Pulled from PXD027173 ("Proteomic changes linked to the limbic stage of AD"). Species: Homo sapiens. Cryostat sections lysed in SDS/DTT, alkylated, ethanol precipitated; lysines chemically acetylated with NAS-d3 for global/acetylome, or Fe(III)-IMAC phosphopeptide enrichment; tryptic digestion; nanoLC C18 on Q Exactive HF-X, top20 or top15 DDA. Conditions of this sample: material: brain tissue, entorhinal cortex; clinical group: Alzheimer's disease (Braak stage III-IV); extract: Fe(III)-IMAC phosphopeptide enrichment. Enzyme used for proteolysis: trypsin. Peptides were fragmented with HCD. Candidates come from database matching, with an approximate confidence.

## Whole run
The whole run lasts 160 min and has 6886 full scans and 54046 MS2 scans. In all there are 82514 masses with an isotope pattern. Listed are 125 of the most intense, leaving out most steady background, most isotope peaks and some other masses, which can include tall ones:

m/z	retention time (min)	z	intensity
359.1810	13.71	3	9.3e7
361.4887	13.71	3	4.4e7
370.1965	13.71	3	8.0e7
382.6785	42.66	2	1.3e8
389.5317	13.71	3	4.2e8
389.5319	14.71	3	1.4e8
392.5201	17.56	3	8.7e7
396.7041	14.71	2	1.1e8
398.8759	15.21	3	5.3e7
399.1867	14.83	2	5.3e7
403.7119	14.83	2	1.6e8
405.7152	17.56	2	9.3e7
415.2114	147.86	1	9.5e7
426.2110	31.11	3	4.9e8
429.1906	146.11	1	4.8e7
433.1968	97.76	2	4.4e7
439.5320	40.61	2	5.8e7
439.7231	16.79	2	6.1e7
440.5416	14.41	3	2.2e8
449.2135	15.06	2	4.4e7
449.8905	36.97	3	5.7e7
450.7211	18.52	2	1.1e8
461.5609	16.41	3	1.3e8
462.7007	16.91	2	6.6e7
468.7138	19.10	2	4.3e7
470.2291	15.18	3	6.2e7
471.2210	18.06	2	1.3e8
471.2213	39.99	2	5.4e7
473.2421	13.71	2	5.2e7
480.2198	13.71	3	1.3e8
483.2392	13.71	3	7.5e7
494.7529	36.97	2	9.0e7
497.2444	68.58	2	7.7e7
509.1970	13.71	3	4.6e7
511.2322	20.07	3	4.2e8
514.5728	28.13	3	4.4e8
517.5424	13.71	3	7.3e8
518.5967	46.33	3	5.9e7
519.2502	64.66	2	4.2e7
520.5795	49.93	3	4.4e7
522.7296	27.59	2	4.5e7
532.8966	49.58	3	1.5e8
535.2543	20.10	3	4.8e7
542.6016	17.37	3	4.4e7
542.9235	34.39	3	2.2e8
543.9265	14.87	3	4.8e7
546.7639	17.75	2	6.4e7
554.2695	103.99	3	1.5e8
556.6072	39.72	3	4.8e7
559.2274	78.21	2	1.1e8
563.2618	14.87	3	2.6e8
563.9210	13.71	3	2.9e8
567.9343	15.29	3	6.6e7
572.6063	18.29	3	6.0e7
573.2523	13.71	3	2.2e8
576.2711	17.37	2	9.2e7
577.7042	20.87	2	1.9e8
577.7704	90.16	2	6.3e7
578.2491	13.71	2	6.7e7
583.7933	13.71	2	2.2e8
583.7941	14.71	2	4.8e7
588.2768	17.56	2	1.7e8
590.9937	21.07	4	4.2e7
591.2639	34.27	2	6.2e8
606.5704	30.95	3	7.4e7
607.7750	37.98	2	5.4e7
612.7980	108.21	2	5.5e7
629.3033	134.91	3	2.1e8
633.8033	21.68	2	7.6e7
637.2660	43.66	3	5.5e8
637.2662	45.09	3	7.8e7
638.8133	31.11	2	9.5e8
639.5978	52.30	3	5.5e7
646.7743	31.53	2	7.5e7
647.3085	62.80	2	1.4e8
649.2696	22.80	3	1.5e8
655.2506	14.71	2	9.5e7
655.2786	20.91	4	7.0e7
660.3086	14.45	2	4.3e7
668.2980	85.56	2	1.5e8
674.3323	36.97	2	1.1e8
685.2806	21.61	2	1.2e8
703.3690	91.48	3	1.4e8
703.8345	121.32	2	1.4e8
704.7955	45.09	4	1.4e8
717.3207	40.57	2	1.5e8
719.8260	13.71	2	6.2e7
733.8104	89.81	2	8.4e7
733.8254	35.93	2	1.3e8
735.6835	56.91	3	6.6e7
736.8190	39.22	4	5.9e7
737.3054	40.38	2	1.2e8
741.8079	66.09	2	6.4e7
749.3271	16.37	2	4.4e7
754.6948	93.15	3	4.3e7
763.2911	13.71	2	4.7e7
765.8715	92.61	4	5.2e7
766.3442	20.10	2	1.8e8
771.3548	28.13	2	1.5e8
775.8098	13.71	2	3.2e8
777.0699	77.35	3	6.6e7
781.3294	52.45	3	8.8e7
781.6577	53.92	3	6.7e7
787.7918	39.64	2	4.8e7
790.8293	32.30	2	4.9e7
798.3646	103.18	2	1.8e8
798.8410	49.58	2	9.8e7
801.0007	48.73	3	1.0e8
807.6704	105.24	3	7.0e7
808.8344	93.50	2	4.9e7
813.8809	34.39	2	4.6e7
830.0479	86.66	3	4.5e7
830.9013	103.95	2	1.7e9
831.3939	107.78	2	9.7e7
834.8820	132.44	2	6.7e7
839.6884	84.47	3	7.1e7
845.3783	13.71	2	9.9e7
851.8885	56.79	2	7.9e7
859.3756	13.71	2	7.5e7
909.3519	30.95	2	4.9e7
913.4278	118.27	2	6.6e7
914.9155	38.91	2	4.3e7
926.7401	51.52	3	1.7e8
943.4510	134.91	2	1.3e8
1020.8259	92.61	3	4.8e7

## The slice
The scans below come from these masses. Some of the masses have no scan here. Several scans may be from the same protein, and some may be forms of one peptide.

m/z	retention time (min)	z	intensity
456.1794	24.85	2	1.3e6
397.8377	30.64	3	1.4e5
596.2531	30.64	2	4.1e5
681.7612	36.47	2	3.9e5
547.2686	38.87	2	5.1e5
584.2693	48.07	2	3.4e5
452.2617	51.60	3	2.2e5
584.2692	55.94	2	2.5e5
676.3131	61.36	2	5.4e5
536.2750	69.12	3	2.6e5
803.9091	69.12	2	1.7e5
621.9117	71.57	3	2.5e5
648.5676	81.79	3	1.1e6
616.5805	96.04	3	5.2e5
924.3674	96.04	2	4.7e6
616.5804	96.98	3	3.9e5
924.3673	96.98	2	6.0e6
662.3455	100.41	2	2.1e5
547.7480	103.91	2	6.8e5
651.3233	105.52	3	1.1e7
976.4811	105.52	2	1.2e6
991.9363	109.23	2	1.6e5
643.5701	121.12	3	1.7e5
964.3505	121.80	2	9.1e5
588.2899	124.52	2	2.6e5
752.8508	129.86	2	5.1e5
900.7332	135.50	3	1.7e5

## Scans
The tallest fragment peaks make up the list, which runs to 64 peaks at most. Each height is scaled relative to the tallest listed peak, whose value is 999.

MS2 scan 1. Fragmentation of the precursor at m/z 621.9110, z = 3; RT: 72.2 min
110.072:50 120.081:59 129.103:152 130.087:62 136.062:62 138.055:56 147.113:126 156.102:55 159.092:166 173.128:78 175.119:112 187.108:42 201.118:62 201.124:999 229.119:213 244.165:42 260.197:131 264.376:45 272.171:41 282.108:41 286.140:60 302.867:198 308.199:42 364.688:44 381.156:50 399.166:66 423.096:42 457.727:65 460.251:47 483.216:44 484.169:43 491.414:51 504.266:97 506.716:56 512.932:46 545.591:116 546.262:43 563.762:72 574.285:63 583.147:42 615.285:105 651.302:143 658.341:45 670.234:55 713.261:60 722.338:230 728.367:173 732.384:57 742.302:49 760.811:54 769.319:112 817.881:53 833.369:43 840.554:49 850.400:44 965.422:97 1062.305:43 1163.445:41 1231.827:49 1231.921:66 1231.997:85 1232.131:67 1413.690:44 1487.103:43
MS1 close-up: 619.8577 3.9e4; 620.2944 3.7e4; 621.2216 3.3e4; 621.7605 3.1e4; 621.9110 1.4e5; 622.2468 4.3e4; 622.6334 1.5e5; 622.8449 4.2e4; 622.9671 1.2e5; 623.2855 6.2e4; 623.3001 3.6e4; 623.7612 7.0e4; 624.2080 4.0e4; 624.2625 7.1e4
ID: DIGSES[Phospho]TEDQAM[Oxidation]EDIK
Match probability: 0.45
Next best: DIGS[Phospho]ESTEDQAM[Oxidation]EDIK (confidence 0.35); DIGSEST[Phospho]EDQAM[Oxidation]EDIK (confidence 0.15)
From: Alpha-S1-casein (CSN1S1, P02662, Bos taurus), a common contaminant
Annotation (top candidate):
- y1-H2O, 129.103
- y1-NH3, 130.087
- y1, 147.113
- a2, 201.124
- b2, 229.119
- y2, 260.197
- b3, 286.140
- y8++, 483.216
- y4, 504.266
- y5, 651.302
- y6-CH4SO, 658.341
- y6, 722.338
- y14-H3PO4++, 769.319
- y7-NH3, 833.369
- y7, 850.400
- y8, 965.422

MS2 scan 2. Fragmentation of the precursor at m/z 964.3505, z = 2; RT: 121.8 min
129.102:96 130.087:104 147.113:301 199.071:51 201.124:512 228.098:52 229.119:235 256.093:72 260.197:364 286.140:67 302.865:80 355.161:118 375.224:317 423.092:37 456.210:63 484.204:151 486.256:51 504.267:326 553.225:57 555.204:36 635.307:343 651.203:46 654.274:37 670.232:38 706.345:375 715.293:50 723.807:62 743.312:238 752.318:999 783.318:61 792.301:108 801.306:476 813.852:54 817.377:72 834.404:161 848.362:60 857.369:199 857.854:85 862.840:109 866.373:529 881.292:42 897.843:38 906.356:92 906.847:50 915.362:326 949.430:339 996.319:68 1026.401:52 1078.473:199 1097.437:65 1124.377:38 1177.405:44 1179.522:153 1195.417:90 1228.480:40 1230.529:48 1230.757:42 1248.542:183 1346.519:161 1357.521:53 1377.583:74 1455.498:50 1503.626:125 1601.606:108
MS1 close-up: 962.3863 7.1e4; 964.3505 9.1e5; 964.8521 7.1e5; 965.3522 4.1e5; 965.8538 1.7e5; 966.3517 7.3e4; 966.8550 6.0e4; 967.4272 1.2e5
ID: DIGS[Phospho]ES[Phospho]TEDQAMEDIK
Match probability: 0.98
From: Alpha-S1-casein (CSN1S1, P02662, Bos taurus), a common contaminant
Annotation:
- y1-H2O, 129.102
- y1-NH3, 130.087
- y1, 147.113
- a2, 201.124
- b2, 229.119
- y2, 260.197
- b3, 286.140
- b4-H3PO4, 355.161
- y3, 375.224
- b5-H3PO4, 484.204
- y4-H2O, 486.256
- y4, 504.267
- y5, 635.307
- b6-H3PO4, 651.203
- y6, 706.345
- y14-H3PO4++, 801.306
- y7-NH3, 817.377
- y7, 834.404
- y15-H3PO4++, 857.854
- b8-H3PO4, 881.292
- p-H3PO4++, 915.362
- y8, 949.430
- b9-H3PO4, 996.319
- y9, 1078.473
- b10-H3PO4, 1124.377
- y10, 1179.522
- b11-H3PO4, 1195.417
- y11-H3PO4, 1248.542
- y11, 1346.519
- y12-H3PO4, 1377.583
- b13-H3PO4, 1455.498
- y14-H3PO4, 1601.606

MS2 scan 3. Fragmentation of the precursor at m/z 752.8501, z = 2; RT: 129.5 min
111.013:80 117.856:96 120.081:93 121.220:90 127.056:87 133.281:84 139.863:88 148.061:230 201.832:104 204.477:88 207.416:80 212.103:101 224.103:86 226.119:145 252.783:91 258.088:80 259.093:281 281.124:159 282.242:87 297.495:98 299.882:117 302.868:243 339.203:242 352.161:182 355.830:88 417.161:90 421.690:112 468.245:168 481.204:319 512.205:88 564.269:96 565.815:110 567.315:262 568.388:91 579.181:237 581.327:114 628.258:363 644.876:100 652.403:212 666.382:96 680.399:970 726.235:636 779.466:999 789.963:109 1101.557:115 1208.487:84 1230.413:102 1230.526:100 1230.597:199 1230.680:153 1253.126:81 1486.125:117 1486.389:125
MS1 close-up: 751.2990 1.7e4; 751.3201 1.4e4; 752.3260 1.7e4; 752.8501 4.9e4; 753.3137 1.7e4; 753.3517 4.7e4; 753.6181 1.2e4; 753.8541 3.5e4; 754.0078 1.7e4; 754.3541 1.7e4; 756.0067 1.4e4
ID: VPQLEIVPNS[Phospho]AEE
Match probability: 0.90
From: Alpha-S1-casein (CSN1S1, P02662, Bos taurus), a common contaminant
Annotation:
- y1, 148.061
- internal PN, 212.103
- internal PQ, 226.119
- y2-H2O, 259.093
- internal PQL, 339.203
- y4-H3PO4, 417.161
- internal PQLE, 468.245
- b5, 567.315
- internal PNS[Phospho]AE, 579.181
- internal PQLEI, 581.327
- y6-H3PO4, 628.258
- a6, 652.403
- b6, 680.399
- y6, 726.235
- b7, 779.466

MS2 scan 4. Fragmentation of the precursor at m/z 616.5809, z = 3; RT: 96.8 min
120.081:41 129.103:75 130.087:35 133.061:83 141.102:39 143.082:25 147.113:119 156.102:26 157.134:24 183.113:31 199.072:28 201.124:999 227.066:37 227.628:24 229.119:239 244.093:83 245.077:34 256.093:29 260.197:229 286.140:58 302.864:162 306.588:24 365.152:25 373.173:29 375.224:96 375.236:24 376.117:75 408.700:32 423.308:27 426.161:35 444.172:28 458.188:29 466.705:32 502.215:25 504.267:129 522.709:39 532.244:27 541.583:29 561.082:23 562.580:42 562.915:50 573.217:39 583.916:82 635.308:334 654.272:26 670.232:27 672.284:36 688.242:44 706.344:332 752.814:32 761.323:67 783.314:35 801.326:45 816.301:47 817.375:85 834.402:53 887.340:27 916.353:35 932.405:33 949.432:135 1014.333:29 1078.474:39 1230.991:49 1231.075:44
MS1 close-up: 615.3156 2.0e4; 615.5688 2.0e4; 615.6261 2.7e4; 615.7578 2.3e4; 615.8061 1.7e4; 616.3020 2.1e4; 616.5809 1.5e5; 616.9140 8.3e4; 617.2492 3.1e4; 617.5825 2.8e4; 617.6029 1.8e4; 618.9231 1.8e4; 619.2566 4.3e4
Against scan 2, this peptide measures about 79.97 Da lighter. The peaks in common include scan 2's y2, y3, y4, y5, y6, y7, y8 and y9.
ID: DIGSES[Phospho]TEDQAMEDIK
Match probability: 0.90
Next best: DIGSEST[Phospho]EDQAMEDIK (confidence 0.05)
From: Alpha-S1-casein (CSN1S1, P02662, Bos taurus), a common contaminant
Annotation (top candidate):
- y1-H2O, 129.103
- y1-NH3, 130.087
- y1, 147.113
- a2, 201.124
- internal ED-H2O, 227.066
- b2, 229.119
- internal DQ, 244.093
- internal ED, 245.077
- y2, 260.197
- b3, 286.140
- b4, 373.173
- y3, 375.224
- internal MED, 376.117
- y7-H2O++, 408.700
- internal EDQA, 444.172
- y8-NH3++, 466.705
- b5, 502.215
- y4, 504.267
- p-H3PO4+++, 583.916
- y5, 635.308
- b7-H3PO4, 672.284
- y6, 706.344
- y14-H3PO4++, 761.323
- b8-H3PO4, 801.326
- y7-NH3, 817.375
- y7, 834.402
- b9-H3PO4, 916.353
- y8-NH3, 932.405
- y8, 949.432
- b9, 1014.333
- y9, 1078.474

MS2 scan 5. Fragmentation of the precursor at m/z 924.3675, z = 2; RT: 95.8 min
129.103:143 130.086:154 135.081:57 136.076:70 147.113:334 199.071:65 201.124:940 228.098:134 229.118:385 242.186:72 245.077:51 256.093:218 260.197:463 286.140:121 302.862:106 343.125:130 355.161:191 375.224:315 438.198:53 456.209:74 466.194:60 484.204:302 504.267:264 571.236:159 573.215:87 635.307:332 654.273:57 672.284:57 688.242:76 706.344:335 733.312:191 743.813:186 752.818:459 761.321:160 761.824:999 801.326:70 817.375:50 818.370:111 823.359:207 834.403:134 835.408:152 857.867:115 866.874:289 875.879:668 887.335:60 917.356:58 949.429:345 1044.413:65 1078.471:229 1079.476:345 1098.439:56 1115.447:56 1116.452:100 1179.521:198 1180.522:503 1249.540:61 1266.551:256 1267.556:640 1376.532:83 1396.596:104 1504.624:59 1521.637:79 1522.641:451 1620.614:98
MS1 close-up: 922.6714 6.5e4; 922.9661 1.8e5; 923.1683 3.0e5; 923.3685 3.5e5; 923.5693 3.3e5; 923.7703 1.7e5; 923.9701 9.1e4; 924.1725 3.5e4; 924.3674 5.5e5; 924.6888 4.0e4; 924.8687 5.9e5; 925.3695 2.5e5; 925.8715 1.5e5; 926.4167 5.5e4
The same neutral mass as scan 4, in a different charge state. A modification may sit on another residue here, which would move the fragments between the two sites. The peaks in common include scan 4's y2, y3, y4, y5, y6, y7, y8 and y9.
ID: DIGS[Phospho]ESTEDQAMEDIK
Match probability: 0.98
From: Alpha-S1-casein (CSN1S1, P02662, Bos taurus), a common contaminant
Annotation:
- y1-H2O, 129.103
- y1-NH3, 130.086
- y1, 147.113
- a2, 201.124
- b2, 229.118
- y2-H2O, 242.186
- internal ED, 245.077
- y2, 260.197
- b3, 286.140
- b4-H3PO4, 355.161
- y3, 375.224
- b5-H3PO4, 484.204
- y4, 504.267
- b6-H3PO4, 571.236
- y5, 635.307
- b7-H3PO4, 672.284
- y6, 706.344
- y14-H3PO4++, 761.321
- b8-H3PO4, 801.326
- y7-NH3, 817.375
- y7, 834.403
- y8, 949.429
- b10-H3PO4, 1044.413
- y9, 1078.471
- b11-H3PO4, 1115.447
- y10, 1179.521
- y11, 1266.551
- y14-H3PO4, 1521.637

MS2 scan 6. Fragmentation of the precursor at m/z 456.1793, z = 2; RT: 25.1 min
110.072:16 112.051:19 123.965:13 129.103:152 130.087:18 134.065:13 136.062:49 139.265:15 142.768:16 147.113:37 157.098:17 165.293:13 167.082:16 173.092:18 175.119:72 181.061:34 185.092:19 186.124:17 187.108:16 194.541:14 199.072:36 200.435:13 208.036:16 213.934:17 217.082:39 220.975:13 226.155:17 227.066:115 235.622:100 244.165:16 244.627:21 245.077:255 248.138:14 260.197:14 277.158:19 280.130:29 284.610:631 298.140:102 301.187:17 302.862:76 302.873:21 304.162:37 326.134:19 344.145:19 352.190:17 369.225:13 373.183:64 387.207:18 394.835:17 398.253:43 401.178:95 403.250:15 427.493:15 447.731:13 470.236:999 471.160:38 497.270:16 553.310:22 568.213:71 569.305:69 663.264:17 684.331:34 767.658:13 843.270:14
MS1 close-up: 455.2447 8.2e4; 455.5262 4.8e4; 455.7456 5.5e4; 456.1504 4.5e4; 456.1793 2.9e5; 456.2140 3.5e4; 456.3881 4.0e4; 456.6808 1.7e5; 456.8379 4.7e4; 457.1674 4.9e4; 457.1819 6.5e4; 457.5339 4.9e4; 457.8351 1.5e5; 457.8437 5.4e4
ID: EDVPS[Phospho]ER
Match probability: 0.99
From: Alpha-S1-casein (CSN1S1, P02662, Bos taurus), a common contaminant
Annotation:
- y1, 175.119
- a2, 217.082
- b2-H2O, 227.066
- y4-H3PO4++, 235.622
- b2, 245.077
- y4++, 284.610
- y2, 304.162
- b3-H2O, 326.134
- b3, 344.145
- y3-H3PO4, 373.183
- y4-H3PO4, 470.236
- y3, 471.160
- y4, 568.213
- y5-H3PO4, 569.305
- y6-H3PO4, 684.331

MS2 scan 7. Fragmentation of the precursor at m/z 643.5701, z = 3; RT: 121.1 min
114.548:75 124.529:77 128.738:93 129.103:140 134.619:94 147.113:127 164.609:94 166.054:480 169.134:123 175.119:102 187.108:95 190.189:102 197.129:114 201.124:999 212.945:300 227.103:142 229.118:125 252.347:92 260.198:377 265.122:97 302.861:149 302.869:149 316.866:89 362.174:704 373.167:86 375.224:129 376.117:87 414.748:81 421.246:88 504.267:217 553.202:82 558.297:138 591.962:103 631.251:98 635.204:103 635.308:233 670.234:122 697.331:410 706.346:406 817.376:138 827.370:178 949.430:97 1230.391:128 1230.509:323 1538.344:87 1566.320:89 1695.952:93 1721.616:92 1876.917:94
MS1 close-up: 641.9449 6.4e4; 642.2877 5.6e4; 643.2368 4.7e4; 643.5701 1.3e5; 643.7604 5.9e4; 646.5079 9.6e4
ID: DIGSES[Phospho]T[Phospho]EDQAMEDIK via the M+1 peak
Match probability: 0.40
Next best: DIGS[Phospho]ES[Phospho]TEDQAMEDIK via the M+1 peak (confidence 0.40); DIGS[Phospho]EST[Phospho]EDQAMEDIK via the M+1 peak (confidence 0.15)
From: Alpha-S1-casein (CSN1S1, P02662, Bos taurus), a common contaminant
Annotation (top candidate):
- y1-H2O, 129.103
- y1, 147.113
- a2, 201.124
- b2, 229.118
- y2, 260.198
- y3, 375.224
- internal MED, 376.117
- y4, 504.267
- y5, 635.308
- y6, 706.346
- y7-NH3, 817.376
- y8, 949.430

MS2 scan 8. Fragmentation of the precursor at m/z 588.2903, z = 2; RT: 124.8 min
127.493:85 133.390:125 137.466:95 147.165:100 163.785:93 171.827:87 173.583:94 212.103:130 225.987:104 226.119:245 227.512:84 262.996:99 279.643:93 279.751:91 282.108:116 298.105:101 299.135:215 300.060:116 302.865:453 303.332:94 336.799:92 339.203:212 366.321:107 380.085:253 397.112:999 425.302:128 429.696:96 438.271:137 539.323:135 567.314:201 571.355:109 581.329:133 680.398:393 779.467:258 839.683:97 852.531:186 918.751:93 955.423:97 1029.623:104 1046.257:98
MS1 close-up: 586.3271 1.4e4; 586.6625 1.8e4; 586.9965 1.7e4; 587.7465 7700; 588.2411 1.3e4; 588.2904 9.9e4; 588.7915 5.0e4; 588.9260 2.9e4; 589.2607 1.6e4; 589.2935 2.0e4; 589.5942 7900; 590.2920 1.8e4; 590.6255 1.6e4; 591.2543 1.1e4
Compared with scan 3, this peptide measures about 329.12 Da lighter. Recurring here: that scan's b5, b6 and b7. Shifted by that mass: that scan's y6 to 397.112 (y3 here).
ID: VPQLEIVPNS[Phospho]
Match probability: 0.99
From: Alpha-S1-casein (CSN1S1, P02662, Bos taurus), a common contaminant
Annotation:
- y3-H3PO4, 299.135
- y2, 300.060
- internal PQL, 339.203
- y3-NH3, 380.085
- y3, 397.112
- b4, 438.271
- a5, 539.323
- b5, 567.314
- internal PQLEI, 581.329
- b6, 680.398
- b7, 779.467

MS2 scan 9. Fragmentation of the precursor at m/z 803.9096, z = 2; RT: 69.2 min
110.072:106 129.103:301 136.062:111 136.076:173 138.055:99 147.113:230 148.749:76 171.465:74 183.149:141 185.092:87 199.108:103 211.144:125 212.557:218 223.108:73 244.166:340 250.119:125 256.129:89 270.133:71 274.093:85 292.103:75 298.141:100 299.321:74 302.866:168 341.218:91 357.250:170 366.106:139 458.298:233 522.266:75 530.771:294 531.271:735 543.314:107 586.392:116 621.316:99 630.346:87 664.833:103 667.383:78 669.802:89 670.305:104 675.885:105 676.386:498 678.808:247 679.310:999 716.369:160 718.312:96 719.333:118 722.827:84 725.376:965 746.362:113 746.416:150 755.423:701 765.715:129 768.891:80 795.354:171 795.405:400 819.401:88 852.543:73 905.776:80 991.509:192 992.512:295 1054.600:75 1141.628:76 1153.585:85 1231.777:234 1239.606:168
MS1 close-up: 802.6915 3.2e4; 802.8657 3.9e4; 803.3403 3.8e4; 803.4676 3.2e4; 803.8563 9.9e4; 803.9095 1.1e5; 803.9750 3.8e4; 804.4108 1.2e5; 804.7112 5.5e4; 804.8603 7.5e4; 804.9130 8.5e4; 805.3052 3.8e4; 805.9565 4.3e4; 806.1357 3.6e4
ID: ASPLSS[Phospho]DSPVKTPIK
Match probability: 0.35
Next best: ASPLSSDS[Phospho]PVKTPIK (confidence 0.30); ASPLS[Phospho]SDSPVKTPIK (confidence 0.20)
From: C2 domain-containing protein 2 (C2CD2, Q9Y426)
Annotation (top candidate):
- y1-H2O, 129.103
- y1, 147.113
- b3, 256.129
- y3, 357.250
- y4, 458.298
- y5, 586.392
- y13-H3PO4++, 675.885

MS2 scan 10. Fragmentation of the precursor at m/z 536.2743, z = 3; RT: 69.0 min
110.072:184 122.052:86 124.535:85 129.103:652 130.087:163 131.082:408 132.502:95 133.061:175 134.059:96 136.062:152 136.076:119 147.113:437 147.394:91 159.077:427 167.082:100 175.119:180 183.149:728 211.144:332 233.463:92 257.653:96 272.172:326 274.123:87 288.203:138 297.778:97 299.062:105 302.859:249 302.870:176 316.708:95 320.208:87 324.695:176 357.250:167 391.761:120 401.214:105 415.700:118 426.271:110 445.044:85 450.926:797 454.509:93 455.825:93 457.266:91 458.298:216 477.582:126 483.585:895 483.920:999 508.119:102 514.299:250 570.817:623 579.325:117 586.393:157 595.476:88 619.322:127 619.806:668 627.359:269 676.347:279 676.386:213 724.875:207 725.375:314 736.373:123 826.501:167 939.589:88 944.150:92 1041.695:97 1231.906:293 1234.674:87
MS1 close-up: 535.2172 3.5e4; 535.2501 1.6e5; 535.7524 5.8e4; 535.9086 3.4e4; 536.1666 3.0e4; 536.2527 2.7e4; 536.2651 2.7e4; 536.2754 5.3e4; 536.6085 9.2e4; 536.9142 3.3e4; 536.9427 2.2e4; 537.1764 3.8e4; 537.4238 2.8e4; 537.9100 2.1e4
ID: ASPLSSDS[Phospho]PVKTPIK
Match probability: 0.90
From: C2 domain-containing protein 2 (C2CD2, Q9Y426)
Annotation:
- y1-H2O, 129.103
- y1-NH3, 130.087
- a2, 131.082
- y1, 147.113
- b2, 159.077
- y3, 357.250
- y7++, 391.761
- y8-H3PO4++, 426.271
- y4, 458.298
- y13+++, 483.585
- y13+++ isotope, 483.920
- y11-H3PO4++, 570.817
- y5, 586.393
- y11++, 619.806
- y12-H3PO4++, 627.359
- y12++, 676.347
- y13++, 724.875
- y13++ isotope, 725.375

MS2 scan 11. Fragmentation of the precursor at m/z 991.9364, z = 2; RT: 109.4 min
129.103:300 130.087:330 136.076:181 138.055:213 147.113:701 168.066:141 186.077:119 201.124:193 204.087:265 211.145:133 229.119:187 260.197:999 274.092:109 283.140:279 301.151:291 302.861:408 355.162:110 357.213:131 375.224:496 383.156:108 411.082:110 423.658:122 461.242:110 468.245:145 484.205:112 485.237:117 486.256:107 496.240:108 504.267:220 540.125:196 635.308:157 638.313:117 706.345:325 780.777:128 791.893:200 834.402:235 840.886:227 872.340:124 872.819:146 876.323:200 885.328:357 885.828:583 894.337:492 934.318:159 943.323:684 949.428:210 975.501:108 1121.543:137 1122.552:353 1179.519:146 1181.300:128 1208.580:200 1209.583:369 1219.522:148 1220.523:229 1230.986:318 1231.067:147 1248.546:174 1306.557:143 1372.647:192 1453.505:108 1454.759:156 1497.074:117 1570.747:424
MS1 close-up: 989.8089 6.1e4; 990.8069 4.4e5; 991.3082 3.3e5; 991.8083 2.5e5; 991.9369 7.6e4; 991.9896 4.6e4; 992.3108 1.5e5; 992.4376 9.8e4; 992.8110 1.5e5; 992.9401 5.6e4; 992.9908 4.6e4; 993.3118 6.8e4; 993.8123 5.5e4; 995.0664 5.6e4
Against scan 2, the neutral mass is about 55.17 Da heavier. The peaks in common include scan 2's y2, y3, y4, y5, y6, y7, y8 and y10.
ID: SKDIGSESTEDQAMEDIK
Match probability: 0.90
From: Alpha-S1-casein (CSN1S1, P02662, Bos taurus), a common contaminant
Annotation:
- y1-H2O, 129.103
- y1-NH3, 130.087
- y1, 147.113
- y2, 260.197
- y3-H2O, 357.213
- y3, 375.224
- y4-H2O, 486.256
- y4, 504.267
- y5, 635.308
- y6, 706.345
- y7, 834.402
- y8, 949.428
- y10, 1179.519
- y11-H2O, 1248.546

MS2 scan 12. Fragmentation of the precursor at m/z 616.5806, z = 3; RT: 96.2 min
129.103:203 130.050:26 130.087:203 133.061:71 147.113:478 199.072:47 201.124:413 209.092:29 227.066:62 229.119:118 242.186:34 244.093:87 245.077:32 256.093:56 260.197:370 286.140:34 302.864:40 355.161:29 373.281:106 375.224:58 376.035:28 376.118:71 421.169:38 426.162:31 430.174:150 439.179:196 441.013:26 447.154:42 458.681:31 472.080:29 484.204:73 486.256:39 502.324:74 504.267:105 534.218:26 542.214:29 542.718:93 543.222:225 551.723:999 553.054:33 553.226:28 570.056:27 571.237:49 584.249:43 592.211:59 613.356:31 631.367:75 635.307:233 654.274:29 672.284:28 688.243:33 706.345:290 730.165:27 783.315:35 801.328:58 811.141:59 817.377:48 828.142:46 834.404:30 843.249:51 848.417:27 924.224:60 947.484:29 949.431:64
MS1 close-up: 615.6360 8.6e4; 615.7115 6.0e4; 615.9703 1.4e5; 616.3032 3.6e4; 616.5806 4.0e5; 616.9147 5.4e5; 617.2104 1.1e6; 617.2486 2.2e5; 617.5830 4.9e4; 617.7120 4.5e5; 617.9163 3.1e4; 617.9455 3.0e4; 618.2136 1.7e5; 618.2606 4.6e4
Same neutral mass as scan 5, at another charge and at about the same time. Recurring here: scan 5's y1, y2, y3, y4, y5, y6, y7 and y8.
ID: DIGS[Phospho]ESTEDQAMEDIK
Match probability: 0.60
Next best: DIGSES[Phospho]TEDQAMEDIK (confidence 0.30); DIGSEST[Phospho]EDQAMEDIK (confidence 0.10)
From: Alpha-S1-casein (CSN1S1, P02662, Bos taurus), a common contaminant
Annotation (top candidate):
- y1-H2O, 129.103
- y1-NH3, 130.087
- y1, 147.113
- a2, 201.124
- internal ED-H2O, 227.066
- b2, 229.119
- y2-H2O, 242.186
- internal DQ, 244.093
- internal ED, 245.077
- y2, 260.197
- b3, 286.140
- b4-H3PO4, 355.161
- y3, 375.224
- internal MED, 376.118
- internal AMED, 447.154
- b5-H3PO4, 484.204
- y4-H2O, 486.256
- y4, 504.267
- b6-H3PO4, 571.237
- y5, 635.307
- b7-H3PO4, 672.284
- y6, 706.345
- b8-H3PO4, 801.328
- y7-NH3, 817.377
- y7, 834.404
- y8, 949.431

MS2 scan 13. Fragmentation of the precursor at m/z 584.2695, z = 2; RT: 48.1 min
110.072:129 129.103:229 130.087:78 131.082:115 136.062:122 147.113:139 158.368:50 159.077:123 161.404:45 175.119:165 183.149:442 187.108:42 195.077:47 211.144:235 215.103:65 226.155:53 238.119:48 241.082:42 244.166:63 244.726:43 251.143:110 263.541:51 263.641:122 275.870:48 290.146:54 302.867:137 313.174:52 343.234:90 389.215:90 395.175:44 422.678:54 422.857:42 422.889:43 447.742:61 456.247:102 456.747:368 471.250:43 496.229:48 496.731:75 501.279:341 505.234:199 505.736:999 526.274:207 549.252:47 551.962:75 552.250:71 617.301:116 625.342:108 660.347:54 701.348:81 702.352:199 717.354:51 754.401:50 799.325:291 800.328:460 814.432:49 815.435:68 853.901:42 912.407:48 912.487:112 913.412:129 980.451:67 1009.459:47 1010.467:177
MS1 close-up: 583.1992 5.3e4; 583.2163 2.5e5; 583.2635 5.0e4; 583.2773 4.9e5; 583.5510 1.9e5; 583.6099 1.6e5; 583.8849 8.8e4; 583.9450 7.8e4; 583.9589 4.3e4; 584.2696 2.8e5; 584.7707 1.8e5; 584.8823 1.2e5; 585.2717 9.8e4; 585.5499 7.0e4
ID: ASPLSSDS[Phospho]PVK
Match probability: 0.50
Next best: ASPLS[Phospho]SDSPVK (confidence 0.35); ASPLSS[Phospho]DSPVK (confidence 0.15)
From: C2 domain-containing protein 2 (C2CD2, Q9Y426)
Annotation (top candidate):
- y1-H2O, 129.103
- y1-NH3, 130.087
- a2, 131.082
- y1, 147.113
- b2, 159.077
- b3-H2O, 238.119
- y3, 343.234
- b5, 456.247
- y9-H2O++, 496.229
- y9++, 505.234
- y7-H3PO4, 701.348
- y7, 799.325
- y8-H3PO4, 814.432
- y8, 912.407
- y9, 1009.459

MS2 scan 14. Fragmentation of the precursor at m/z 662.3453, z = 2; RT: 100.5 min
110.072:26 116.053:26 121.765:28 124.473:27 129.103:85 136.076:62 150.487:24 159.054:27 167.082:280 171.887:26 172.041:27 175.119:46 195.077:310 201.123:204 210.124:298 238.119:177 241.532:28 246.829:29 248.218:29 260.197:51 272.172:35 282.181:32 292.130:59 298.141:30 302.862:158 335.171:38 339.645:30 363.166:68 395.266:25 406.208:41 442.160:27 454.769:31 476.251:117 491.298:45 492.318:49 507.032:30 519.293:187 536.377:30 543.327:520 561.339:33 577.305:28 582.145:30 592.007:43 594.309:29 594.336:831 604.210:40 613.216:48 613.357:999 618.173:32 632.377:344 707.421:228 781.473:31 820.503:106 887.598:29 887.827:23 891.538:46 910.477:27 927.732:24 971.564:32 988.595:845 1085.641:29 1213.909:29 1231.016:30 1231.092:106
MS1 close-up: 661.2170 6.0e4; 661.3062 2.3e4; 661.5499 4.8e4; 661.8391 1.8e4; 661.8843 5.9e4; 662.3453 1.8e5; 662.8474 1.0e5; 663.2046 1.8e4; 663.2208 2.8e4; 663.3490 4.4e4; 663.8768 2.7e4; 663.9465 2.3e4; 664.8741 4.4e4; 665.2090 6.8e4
ID: AS[Phospho]PPALLPGPAPR
Match probability: 0.99
From: Ankyrin repeat domain-containing protein SOWAHB (SOWAHB, A6NEL2)
Annotation:
- y1, 175.119
- b3-H3PO4, 238.119
- y2, 272.172
- internal PAL, 282.181
- b4-H3PO4, 335.171
- internal PALL, 395.266
- b5-H3PO4, 406.208
- internal PPALL, 492.318
- b6-H3PO4, 519.293
- y11++, 543.327
- y6-NH3, 577.305
- y6, 594.336
- p-H3PO4++, 613.357
- b7-H3PO4, 632.377
- y7, 707.421
- y8, 820.503
- y9, 891.538
- y10-NH3, 971.564
- y10, 988.595
- y11, 1085.641

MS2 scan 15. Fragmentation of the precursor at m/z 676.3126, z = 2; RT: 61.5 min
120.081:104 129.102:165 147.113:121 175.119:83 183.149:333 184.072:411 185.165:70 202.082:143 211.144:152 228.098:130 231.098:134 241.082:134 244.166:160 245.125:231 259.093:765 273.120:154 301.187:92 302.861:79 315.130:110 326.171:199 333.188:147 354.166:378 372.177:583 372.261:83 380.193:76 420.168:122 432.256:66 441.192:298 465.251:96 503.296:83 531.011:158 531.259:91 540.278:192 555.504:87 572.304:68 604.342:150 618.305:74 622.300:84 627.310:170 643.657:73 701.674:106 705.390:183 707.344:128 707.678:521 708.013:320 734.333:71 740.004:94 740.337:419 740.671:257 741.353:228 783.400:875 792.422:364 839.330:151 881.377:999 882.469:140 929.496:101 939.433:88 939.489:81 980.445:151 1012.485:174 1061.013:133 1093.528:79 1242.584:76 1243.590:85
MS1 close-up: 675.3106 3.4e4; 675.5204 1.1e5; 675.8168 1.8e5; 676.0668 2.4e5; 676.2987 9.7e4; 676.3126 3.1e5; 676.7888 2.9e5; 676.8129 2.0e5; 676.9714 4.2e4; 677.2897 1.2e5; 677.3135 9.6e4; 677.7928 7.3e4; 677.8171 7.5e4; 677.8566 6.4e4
ID: EEIVPNS[Phospho]VEQK
Match probability: 0.99
From: Alpha-S1-casein (CSN1S1, P02662, Bos taurus), a common contaminant
Annotation:
- y1-H2O, 129.102
- y1, 147.113
- a2, 231.098
- b2-H2O, 241.082
- b2, 259.093
- b3-H2O, 354.166
- b3, 372.177
- y7++, 441.192
- y5-H3PO4, 572.304
- y7-H3PO4, 783.400
- y7, 881.377
- y8-H3PO4, 882.469
- y8, 980.445
- y9, 1093.528

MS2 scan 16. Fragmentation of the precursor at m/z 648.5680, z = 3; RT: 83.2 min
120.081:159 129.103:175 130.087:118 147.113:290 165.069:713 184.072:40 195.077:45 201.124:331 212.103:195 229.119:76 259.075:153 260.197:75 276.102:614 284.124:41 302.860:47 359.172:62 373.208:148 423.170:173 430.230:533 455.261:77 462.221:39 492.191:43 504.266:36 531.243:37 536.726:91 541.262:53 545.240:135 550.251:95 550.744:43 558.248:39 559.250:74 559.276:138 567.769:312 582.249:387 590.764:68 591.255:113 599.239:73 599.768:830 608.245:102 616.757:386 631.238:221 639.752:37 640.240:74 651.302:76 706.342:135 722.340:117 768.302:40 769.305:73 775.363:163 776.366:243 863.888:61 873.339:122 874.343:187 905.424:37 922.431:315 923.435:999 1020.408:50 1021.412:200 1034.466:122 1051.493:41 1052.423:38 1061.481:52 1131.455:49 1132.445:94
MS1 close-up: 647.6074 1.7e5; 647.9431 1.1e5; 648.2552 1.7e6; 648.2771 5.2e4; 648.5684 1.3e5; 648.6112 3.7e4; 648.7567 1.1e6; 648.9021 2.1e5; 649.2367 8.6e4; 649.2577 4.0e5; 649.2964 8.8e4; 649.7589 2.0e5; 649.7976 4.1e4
ID: DIGS[Phospho]ES[Phospho]TEDQAM[Oxidation]EDIK
Match probability: 0.30
Next best: DIGS[Phospho]EST[Phospho]EDQAM[Oxidation]EDIK (confidence 0.30); DIGSES[Phospho]T[Phospho]EDQAM[Oxidation]EDIK (confidence 0.25)
From: Alpha-S1-casein (CSN1S1, P02662, Bos taurus), a common contaminant
Annotation (top candidate):
- y1-H2O, 129.103
- y1-NH3, 130.087
- y1, 147.113
- a2, 201.124
- b2, 229.119
- y2, 260.197
- y4, 504.266
- y5, 651.302
- y6, 722.340

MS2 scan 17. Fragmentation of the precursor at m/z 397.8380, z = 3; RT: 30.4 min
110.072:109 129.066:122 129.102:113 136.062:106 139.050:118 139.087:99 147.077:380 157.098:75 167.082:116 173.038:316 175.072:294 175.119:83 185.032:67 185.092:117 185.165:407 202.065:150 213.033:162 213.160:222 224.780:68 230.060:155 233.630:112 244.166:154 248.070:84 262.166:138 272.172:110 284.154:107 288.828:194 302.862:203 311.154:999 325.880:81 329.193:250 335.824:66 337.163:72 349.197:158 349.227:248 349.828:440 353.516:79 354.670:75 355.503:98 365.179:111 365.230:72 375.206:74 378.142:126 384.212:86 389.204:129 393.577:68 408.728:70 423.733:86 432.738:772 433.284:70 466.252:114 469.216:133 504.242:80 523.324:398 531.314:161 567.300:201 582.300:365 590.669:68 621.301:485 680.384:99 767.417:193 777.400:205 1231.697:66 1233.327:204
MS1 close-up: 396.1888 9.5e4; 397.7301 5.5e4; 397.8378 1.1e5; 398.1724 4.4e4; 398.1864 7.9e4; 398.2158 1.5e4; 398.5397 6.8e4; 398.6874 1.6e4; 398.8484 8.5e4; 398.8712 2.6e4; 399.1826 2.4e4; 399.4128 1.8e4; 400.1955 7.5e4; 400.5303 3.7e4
ID: S[Phospho]C[Carbamidomethyl]PSITHGPR
Match probability: 0.98
From: FERM domain-containing protein 5 (FRMD5, Q7Z6J6)
Annotation:
- imm. H, 110.072
- y1, 175.119
- b2-H3PO4, 230.060
- y4++, 233.630
- y2, 272.172
- y5++, 284.154
- y8+++, 288.828
- y3, 329.193
- p-H3PO4+++, 365.179
- y7-H2O++, 375.206
- y7++, 384.212
- y8-H2O++, 423.733
- y8++, 432.738
- y4, 466.252
- y9-NH3++, 504.242
- y5, 567.300
- y6, 680.384
- y7, 767.417

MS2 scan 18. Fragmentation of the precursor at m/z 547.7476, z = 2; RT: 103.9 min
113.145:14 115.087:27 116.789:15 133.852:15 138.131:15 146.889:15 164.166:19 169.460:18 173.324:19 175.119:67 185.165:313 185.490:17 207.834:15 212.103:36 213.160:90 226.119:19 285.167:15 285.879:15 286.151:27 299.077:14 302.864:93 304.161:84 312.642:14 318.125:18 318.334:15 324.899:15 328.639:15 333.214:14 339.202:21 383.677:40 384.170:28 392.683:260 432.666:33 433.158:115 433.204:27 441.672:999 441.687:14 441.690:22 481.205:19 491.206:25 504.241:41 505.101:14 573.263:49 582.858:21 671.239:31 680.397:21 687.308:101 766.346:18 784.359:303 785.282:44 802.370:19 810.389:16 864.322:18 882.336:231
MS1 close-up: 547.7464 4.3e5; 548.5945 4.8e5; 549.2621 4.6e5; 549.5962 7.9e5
ID: IVPNS[Phospho]AEER
Match probability: 0.99
From: Alpha-S1-casein (CSN1S1, P02662, Bos taurus), a common contaminant
Annotation:
- y1, 175.119
- a2, 185.165
- internal PN, 212.103
- b2, 213.160
- y2-H2O, 286.151
- y2, 304.161
- y7-H3PO4++, 392.683
- y7-H2O++, 432.666
- y7-NH3++, 433.158
- y3, 433.204
- y7++, 441.672
- y8++, 491.206
- y4, 504.241
- y5-H3PO4, 573.263
- y5, 671.239
- y6-H3PO4, 687.308
- y7-H3PO4, 784.359
- y6, 785.282
- y7-H2O, 864.322
- y7, 882.336

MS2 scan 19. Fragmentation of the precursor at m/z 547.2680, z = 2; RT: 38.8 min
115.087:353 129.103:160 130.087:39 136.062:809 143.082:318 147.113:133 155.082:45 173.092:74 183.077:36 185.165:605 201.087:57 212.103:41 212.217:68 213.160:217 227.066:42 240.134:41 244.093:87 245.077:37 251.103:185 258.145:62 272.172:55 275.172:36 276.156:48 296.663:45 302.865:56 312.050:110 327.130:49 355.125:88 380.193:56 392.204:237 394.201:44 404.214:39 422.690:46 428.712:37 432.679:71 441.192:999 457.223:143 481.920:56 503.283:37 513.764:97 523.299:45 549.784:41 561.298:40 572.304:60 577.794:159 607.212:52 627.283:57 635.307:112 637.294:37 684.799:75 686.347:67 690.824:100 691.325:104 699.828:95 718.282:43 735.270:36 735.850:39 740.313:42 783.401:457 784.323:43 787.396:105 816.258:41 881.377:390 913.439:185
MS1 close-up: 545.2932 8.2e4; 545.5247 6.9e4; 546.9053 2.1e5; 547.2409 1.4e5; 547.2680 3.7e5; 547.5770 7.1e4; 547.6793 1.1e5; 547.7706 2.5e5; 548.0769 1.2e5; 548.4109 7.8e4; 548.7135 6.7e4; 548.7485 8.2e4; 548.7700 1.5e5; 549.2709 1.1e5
Compared with scan 15, this peptide measures about 258.09 Da lighter. The peaks in common include scan 15's y1, y7 and y7++.
ID: IVPNS[Phospho]VEQK
Match probability: 0.99
From: Alpha-S1-casein (CSN1S1, P02662, Bos taurus), a common contaminant
Annotation:
- y1-H2O, 129.103
- y1-NH3, 130.087
- y1, 147.113
- a2, 185.165
- internal PN, 212.103
- b2, 213.160
- y2-NH3, 258.145
- y2, 275.172
- y5-NH3++, 327.130
- y7-H3PO4++, 392.204
- y3, 404.214
- y7-NH3++, 432.679
- y7++, 441.192
- y4, 503.283
- y5-H3PO4, 572.304
- internal PNS[Phospho]VE, 607.212
- y6-H3PO4, 686.347
- internal PNS[Phospho]VEQ, 735.270
- y7-H3PO4, 783.401
- y6, 784.323
- y7, 881.377

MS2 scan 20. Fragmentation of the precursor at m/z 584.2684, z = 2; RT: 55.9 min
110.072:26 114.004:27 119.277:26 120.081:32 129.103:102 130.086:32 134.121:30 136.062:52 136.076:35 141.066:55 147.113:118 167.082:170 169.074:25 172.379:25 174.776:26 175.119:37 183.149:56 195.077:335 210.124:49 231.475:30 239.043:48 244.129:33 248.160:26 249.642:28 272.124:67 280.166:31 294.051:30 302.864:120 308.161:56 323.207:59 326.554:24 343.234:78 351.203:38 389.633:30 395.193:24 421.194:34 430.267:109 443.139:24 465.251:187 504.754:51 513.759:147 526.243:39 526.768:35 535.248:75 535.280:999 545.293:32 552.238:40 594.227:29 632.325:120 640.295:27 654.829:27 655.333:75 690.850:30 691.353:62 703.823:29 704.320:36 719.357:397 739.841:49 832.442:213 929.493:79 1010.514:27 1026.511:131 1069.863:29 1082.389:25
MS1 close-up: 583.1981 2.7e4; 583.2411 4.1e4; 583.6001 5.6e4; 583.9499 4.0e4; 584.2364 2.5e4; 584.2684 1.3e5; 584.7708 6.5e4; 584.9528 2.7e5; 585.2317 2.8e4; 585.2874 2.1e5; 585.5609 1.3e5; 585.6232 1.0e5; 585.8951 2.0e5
ID: AS[Phospho]PLSSDSPVK
Match probability: 0.99
From: C2 domain-containing protein 2 (C2CD2, Q9Y426)
Annotation:
- y1-H2O, 129.103
- y1-NH3, 130.086
- b2-H3PO4, 141.066
- y1, 147.113
- b2, 239.043
- y3, 343.234
- b4-H3PO4, 351.203
- y4, 430.267
- y9++, 465.251
- p-H3PO4++, 535.280
- y5, 545.293
- y6, 632.325
- b7-H3PO4, 640.295
- y7, 719.357
- y8, 832.442
- y9, 929.493

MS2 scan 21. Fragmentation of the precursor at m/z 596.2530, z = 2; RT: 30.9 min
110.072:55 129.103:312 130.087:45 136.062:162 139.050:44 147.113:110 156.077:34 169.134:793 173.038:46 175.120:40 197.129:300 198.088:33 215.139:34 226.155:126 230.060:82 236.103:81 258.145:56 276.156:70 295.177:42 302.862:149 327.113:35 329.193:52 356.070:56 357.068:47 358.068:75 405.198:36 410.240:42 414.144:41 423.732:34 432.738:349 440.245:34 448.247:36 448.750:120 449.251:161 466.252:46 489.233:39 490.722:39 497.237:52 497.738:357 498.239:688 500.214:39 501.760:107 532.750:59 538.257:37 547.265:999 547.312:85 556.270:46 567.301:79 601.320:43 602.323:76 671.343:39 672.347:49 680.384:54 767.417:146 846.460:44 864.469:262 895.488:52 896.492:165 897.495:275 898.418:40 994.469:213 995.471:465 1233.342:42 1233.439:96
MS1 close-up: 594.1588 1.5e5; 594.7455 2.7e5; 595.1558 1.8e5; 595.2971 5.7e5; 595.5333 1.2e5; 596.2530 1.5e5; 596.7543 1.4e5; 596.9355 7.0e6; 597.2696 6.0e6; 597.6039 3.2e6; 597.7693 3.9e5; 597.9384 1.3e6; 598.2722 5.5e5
Same neutral mass as scan 17, in a different charge state. Shared peaks include that scan's y1, y3, y4, y5, y6, y7 and y8++.
ID: S[Phospho]C[Carbamidomethyl]PSITHGPR
Match probability: 0.99
From: FERM domain-containing protein 5 (FRMD5, Q7Z6J6)
Annotation:
- imm. H, 110.072
- y1, 175.120
- b2-H3PO4, 230.060
- b3-H3PO4, 327.113
- y3, 329.193
- b4-H3PO4, 414.144
- y8-H2O++, 423.732
- y8++, 432.738
- y4, 466.252
- p-H3PO4++, 547.265
- y5, 567.301
- y6, 680.384
- y7, 767.417
- y8-H2O, 846.460
- y8, 864.469

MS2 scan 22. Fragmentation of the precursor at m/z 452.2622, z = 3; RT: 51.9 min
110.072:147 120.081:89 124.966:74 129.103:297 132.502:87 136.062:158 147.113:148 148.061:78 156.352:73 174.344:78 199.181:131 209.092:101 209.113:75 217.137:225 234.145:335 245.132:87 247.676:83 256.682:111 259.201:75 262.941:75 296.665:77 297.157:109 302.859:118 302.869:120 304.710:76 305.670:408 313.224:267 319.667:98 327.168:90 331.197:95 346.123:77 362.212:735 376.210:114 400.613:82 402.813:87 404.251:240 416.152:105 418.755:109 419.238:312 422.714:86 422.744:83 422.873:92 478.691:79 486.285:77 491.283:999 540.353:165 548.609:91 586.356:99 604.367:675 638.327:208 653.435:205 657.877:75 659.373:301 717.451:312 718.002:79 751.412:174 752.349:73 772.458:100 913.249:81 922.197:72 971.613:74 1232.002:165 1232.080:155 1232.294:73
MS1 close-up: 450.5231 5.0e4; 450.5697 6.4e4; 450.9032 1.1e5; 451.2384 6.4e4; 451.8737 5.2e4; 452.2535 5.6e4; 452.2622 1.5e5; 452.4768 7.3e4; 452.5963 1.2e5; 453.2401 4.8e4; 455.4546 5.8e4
ID: KKS[Phospho]TIIISGISK
Match probability: 0.80
Next best: KKST[Phospho]IIISGISK (confidence 0.20)
From: C2 domain-containing protein 2 (C2CD2, Q9Y426)
Annotation (top candidate):
- b2++, 129.103
- y1, 147.113
- y2, 234.145
- b5++, 319.667
- b6++, 376.210
- y4, 404.251
- y5, 491.283
- b5-H3PO4, 540.353
- y6-H2O, 586.356
- y6, 604.367
- b5, 638.327
- b6-H3PO4, 653.435
- y7, 717.451
- b6, 751.412

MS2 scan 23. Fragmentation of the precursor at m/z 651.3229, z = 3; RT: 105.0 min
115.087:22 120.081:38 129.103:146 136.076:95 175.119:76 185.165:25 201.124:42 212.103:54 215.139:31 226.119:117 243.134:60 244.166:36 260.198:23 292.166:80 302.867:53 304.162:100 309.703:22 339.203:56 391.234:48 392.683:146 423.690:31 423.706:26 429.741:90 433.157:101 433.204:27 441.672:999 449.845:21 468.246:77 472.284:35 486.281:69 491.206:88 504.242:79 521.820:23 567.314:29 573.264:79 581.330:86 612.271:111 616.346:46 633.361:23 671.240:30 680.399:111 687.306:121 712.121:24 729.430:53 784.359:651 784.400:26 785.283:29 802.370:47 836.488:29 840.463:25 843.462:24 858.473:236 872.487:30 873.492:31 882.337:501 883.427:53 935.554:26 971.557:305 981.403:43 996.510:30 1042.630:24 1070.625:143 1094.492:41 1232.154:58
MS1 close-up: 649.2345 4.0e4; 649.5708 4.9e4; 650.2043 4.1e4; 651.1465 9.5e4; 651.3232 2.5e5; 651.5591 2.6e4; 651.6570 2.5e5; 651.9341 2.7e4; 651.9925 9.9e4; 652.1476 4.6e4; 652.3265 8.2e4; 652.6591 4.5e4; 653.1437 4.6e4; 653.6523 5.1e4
Compared with scan 18, the neutral mass is about 857.47 Da heavier. Recurring here: scan 18's y2, y3, y4, y5, y6, y7, y7++ and y8++. Shifted by that mass: that scan's b2 to 1070.625 (b9 here).
ID: YKVPQLEIVPNS[Phospho]AEER
Match probability: 0.99
From: Alpha-S1-casein (CSN1S1, P02662, Bos taurus), a common contaminant
Annotation:
- imm. Y, 136.076
- y1, 175.119
- internal PN, 212.103
- internal LE-CO, 215.139
- internal PQ, 226.119
- internal LE, 243.134
- b2, 292.166
- y2, 304.162
- internal PQL, 339.203
- b3, 391.234
- y7-H3PO4++, 392.683
- b7++, 429.741
- y7-NH3++, 433.157
- y3, 433.204
- y7++, 441.672
- internal PQLE, 468.246
- b8++, 486.281
- y8++, 491.206
- y4, 504.242
- y5-H3PO4, 573.264
- internal PQLEI, 581.330
- y10++, 612.271
- b5, 616.346
- y5, 671.240
- internal PQLEIV, 680.399
- y6-H3PO4, 687.306
- b6, 729.430
- y7-H3PO4, 784.359
- y6, 785.283
- b7-H2O, 840.463
- b7, 858.473
- y7, 882.337
- y8-H3PO4, 883.427
- b8, 971.557
- y8, 981.403
- y9-H3PO4, 996.510
- a9, 1042.630
- b9, 1070.625
- y9, 1094.492

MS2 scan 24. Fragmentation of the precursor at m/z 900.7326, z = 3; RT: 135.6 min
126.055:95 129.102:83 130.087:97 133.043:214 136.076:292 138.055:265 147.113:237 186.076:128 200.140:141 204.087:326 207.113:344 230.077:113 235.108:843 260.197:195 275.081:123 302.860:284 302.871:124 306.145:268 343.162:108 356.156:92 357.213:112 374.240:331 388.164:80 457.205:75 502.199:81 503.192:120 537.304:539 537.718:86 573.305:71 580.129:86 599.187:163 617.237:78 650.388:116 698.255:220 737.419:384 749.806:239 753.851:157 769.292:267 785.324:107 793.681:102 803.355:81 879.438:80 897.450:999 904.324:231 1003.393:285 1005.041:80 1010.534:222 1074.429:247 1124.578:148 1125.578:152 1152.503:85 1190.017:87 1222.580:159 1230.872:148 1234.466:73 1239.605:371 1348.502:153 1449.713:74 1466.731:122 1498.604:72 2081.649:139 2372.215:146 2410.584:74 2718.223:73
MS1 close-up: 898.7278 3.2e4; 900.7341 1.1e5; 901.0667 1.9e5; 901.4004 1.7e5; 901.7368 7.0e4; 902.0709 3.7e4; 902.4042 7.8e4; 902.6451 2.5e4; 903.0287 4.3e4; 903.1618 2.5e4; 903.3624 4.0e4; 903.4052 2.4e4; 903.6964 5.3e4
ID: AYAPSGNY[Phospho]VAC[Carbamidomethyl]GGLDNIC[Carbamidomethyl]SIYNLK
Match probability: 0.90
Next best: AYAPS[Phospho]GNYVAC[Carbamidomethyl]GGLDNIC[Carbamidomethyl]SIYNLK (confidence 0.10)
From: Guanine nucleotide-binding protein G(I)/G(S)/G(T) subunit beta-1 (GNB1, P62873) (or a close relative)
Annotation (top candidate):
- y1-H2O, 129.102
- y1-NH3, 130.087
- imm. C(cam), 133.043
- imm. Y, 136.076
- y1, 147.113
- a2, 207.113
- internal DN, 230.077
- b2, 235.108
- y2, 260.197
- internal C[Carbamidomethyl]GG, 275.081
- b3, 306.145
- internal LDN, 343.162
- internal PSGN, 356.156
- y3-NH3, 357.213
- y3, 374.240
- internal NIC[Carbamidomethyl], 388.164
- internal DNIC[Carbamidomethyl], 503.192
- y4, 537.304
- internal PSGNY[Phospho], 599.187
- y5, 650.388
- internal PSGNY[Phospho]V, 698.255
- y6, 737.419
- y7-H2O, 879.438
- y7, 897.450
- b8, 904.324
- b9, 1003.393
- y8, 1010.534
- b10, 1074.429
- y9, 1124.578
- y9 isotope, 1125.578
- y10-NH3, 1222.580
- b11, 1234.466
- y10, 1239.605
- b13, 1348.502
- y13-NH3, 1449.713
- y13, 1466.731

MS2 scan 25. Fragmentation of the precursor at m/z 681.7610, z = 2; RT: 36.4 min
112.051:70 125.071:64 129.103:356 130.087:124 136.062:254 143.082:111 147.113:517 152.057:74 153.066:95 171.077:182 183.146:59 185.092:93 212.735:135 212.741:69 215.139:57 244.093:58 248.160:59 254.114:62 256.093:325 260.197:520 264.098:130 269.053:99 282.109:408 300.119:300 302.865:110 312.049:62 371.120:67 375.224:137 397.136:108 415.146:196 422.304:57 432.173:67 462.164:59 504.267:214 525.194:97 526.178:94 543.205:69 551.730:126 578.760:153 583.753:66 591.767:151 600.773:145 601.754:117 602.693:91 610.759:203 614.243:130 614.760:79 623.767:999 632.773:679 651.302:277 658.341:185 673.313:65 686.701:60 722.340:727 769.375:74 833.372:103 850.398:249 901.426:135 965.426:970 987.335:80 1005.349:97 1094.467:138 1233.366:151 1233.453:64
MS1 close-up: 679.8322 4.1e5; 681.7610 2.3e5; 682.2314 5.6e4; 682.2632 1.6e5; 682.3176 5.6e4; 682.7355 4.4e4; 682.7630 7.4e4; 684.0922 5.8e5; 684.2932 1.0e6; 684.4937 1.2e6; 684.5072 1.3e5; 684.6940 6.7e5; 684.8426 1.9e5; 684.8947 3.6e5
Compared with scan 5, the neutral mass is about 485.21 Da lighter. Recurring here: that scan's y1, y2, y3 and y4.
ID: S[Phospho]TEDQAM[Oxidation]EDIK
Match probability: 0.75
Next best: ST[Phospho]EDQAM[Oxidation]EDIK (confidence 0.25)
From: Alpha-S1-casein (CSN1S1, P02662, Bos taurus), a common contaminant
Annotation (top candidate):
- y1-H2O, 129.103
- y1-NH3, 130.087
- y1, 147.113
- b2-H3PO4, 171.077
- internal DQ, 244.093
- y2, 260.197
- b2, 269.053
- b3-H3PO4, 300.119
- y3, 375.224
- b4-H3PO4, 415.146
- internal DQAM[Oxidation], 462.164
- y4, 504.267
- b5-H3PO4, 543.205
- b6-H3PO4, 614.243
- p-H3PO4++, 632.773
- y5, 651.302
- y6-CH4SO, 658.341
- y6, 722.340
- y7-NH3, 833.372
- y7, 850.398
- y8-CH4SO, 901.426
- y8, 965.426
- b9-H3PO4, 1005.349
- y9, 1094.467

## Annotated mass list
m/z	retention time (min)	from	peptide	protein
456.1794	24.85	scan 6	EDVPS[Phospho]ER	CSN1S1 of Bos taurus, a contaminant
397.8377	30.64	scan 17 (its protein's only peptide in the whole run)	S[Phospho]C[Carbamidomethyl]PSITHGPR	FRMD5 (rests on one peptide)
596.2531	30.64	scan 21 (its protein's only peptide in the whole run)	S[Phospho]C[Carbamidomethyl]PSITHGPR	FRMD5 (rests on one peptide)
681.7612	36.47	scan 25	S[Phospho]TEDQAM[Oxidation]EDIK (site uncertain)	CSN1S1 of Bos taurus, a contaminant
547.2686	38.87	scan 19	IVPNS[Phospho]VEQK	CSN1S1 of Bos taurus, a contaminant
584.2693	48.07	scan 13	ASPLSSDS[Phospho]PVK (site uncertain)	C2CD2
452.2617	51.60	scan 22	KKS[Phospho]TIIISGISK (site uncertain)	C2CD2
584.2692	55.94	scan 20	AS[Phospho]PLSSDSPVK	C2CD2
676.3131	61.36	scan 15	EEIVPNS[Phospho]VEQK	CSN1S1 of Bos taurus, a contaminant
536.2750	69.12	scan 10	ASPLSSDS[Phospho]PVKTPIK	C2CD2
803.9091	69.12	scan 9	ASPLSS[Phospho]DSPVKTPIK (site uncertain)	C2CD2
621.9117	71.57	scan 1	DIGSES[Phospho]TEDQAM[Oxidation]EDIK (site uncertain)	CSN1S1 of Bos taurus, a contaminant
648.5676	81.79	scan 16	DIGS[Phospho]ES[Phospho]TEDQAM[Oxidation]EDIK (site uncertain)	CSN1S1 of Bos taurus, a contaminant
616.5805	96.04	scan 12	DIGS[Phospho]ESTEDQAMEDIK (site uncertain)	CSN1S1 of Bos taurus, a contaminant
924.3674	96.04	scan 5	DIGS[Phospho]ESTEDQAMEDIK	CSN1S1 of Bos taurus, a contaminant
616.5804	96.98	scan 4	DIGSES[Phospho]TEDQAMEDIK (site uncertain)	CSN1S1 of Bos taurus, a contaminant
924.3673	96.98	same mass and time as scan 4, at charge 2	DIGSES[Phospho]TEDQAMEDIK (site uncertain)	CSN1S1 of Bos taurus, a contaminant
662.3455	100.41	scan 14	AS[Phospho]PPALLPGPAPR	SOWAHB
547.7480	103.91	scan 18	IVPNS[Phospho]AEER	CSN1S1 of Bos taurus, a contaminant
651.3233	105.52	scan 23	YKVPQLEIVPNS[Phospho]AEER	CSN1S1 of Bos taurus, a contaminant
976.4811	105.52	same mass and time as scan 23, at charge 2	YKVPQLEIVPNS[Phospho]AEER	CSN1S1 of Bos taurus, a contaminant
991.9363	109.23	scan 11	SKDIGSESTEDQAMEDIK	CSN1S1 of Bos taurus, a contaminant
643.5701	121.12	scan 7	DIGSES[Phospho]T[Phospho]EDQAMEDIK via the M+1 peak (site uncertain)	CSN1S1 of Bos taurus, a contaminant
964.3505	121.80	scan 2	DIGS[Phospho]ES[Phospho]TEDQAMEDIK	CSN1S1 of Bos taurus, a contaminant
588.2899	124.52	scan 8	VPQLEIVPNS[Phospho]	CSN1S1 of Bos taurus, a contaminant
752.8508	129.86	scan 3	VPQLEIVPNS[Phospho]AEE	CSN1S1 of Bos taurus, a contaminant
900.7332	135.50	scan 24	AYAPSGNY[Phospho]VAC[Carbamidomethyl]GGLDNIC[Carbamidomethyl]SIYNLK (site uncertain)	GNB1 (or a close relative)

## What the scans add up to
- Scans 1, 2, 3, 4, 5, 6, 7, 8, 11, 12, 15, 16, 18, 19, 23 and 25: 10 peptides of Alpha-S1-casein (CSN1S1, P02662, Bos taurus), a common contaminant. These scans cover residues 56-73, 84-94, 99-105 and 119-134 of its 214 residues.
- Scans 9, 10, 13, 20 and 22: 3 peptides of C2 domain-containing protein 2 (C2CD2, Q9Y426). These scans cover residues 434-448 and 509-520 of its 696 residues.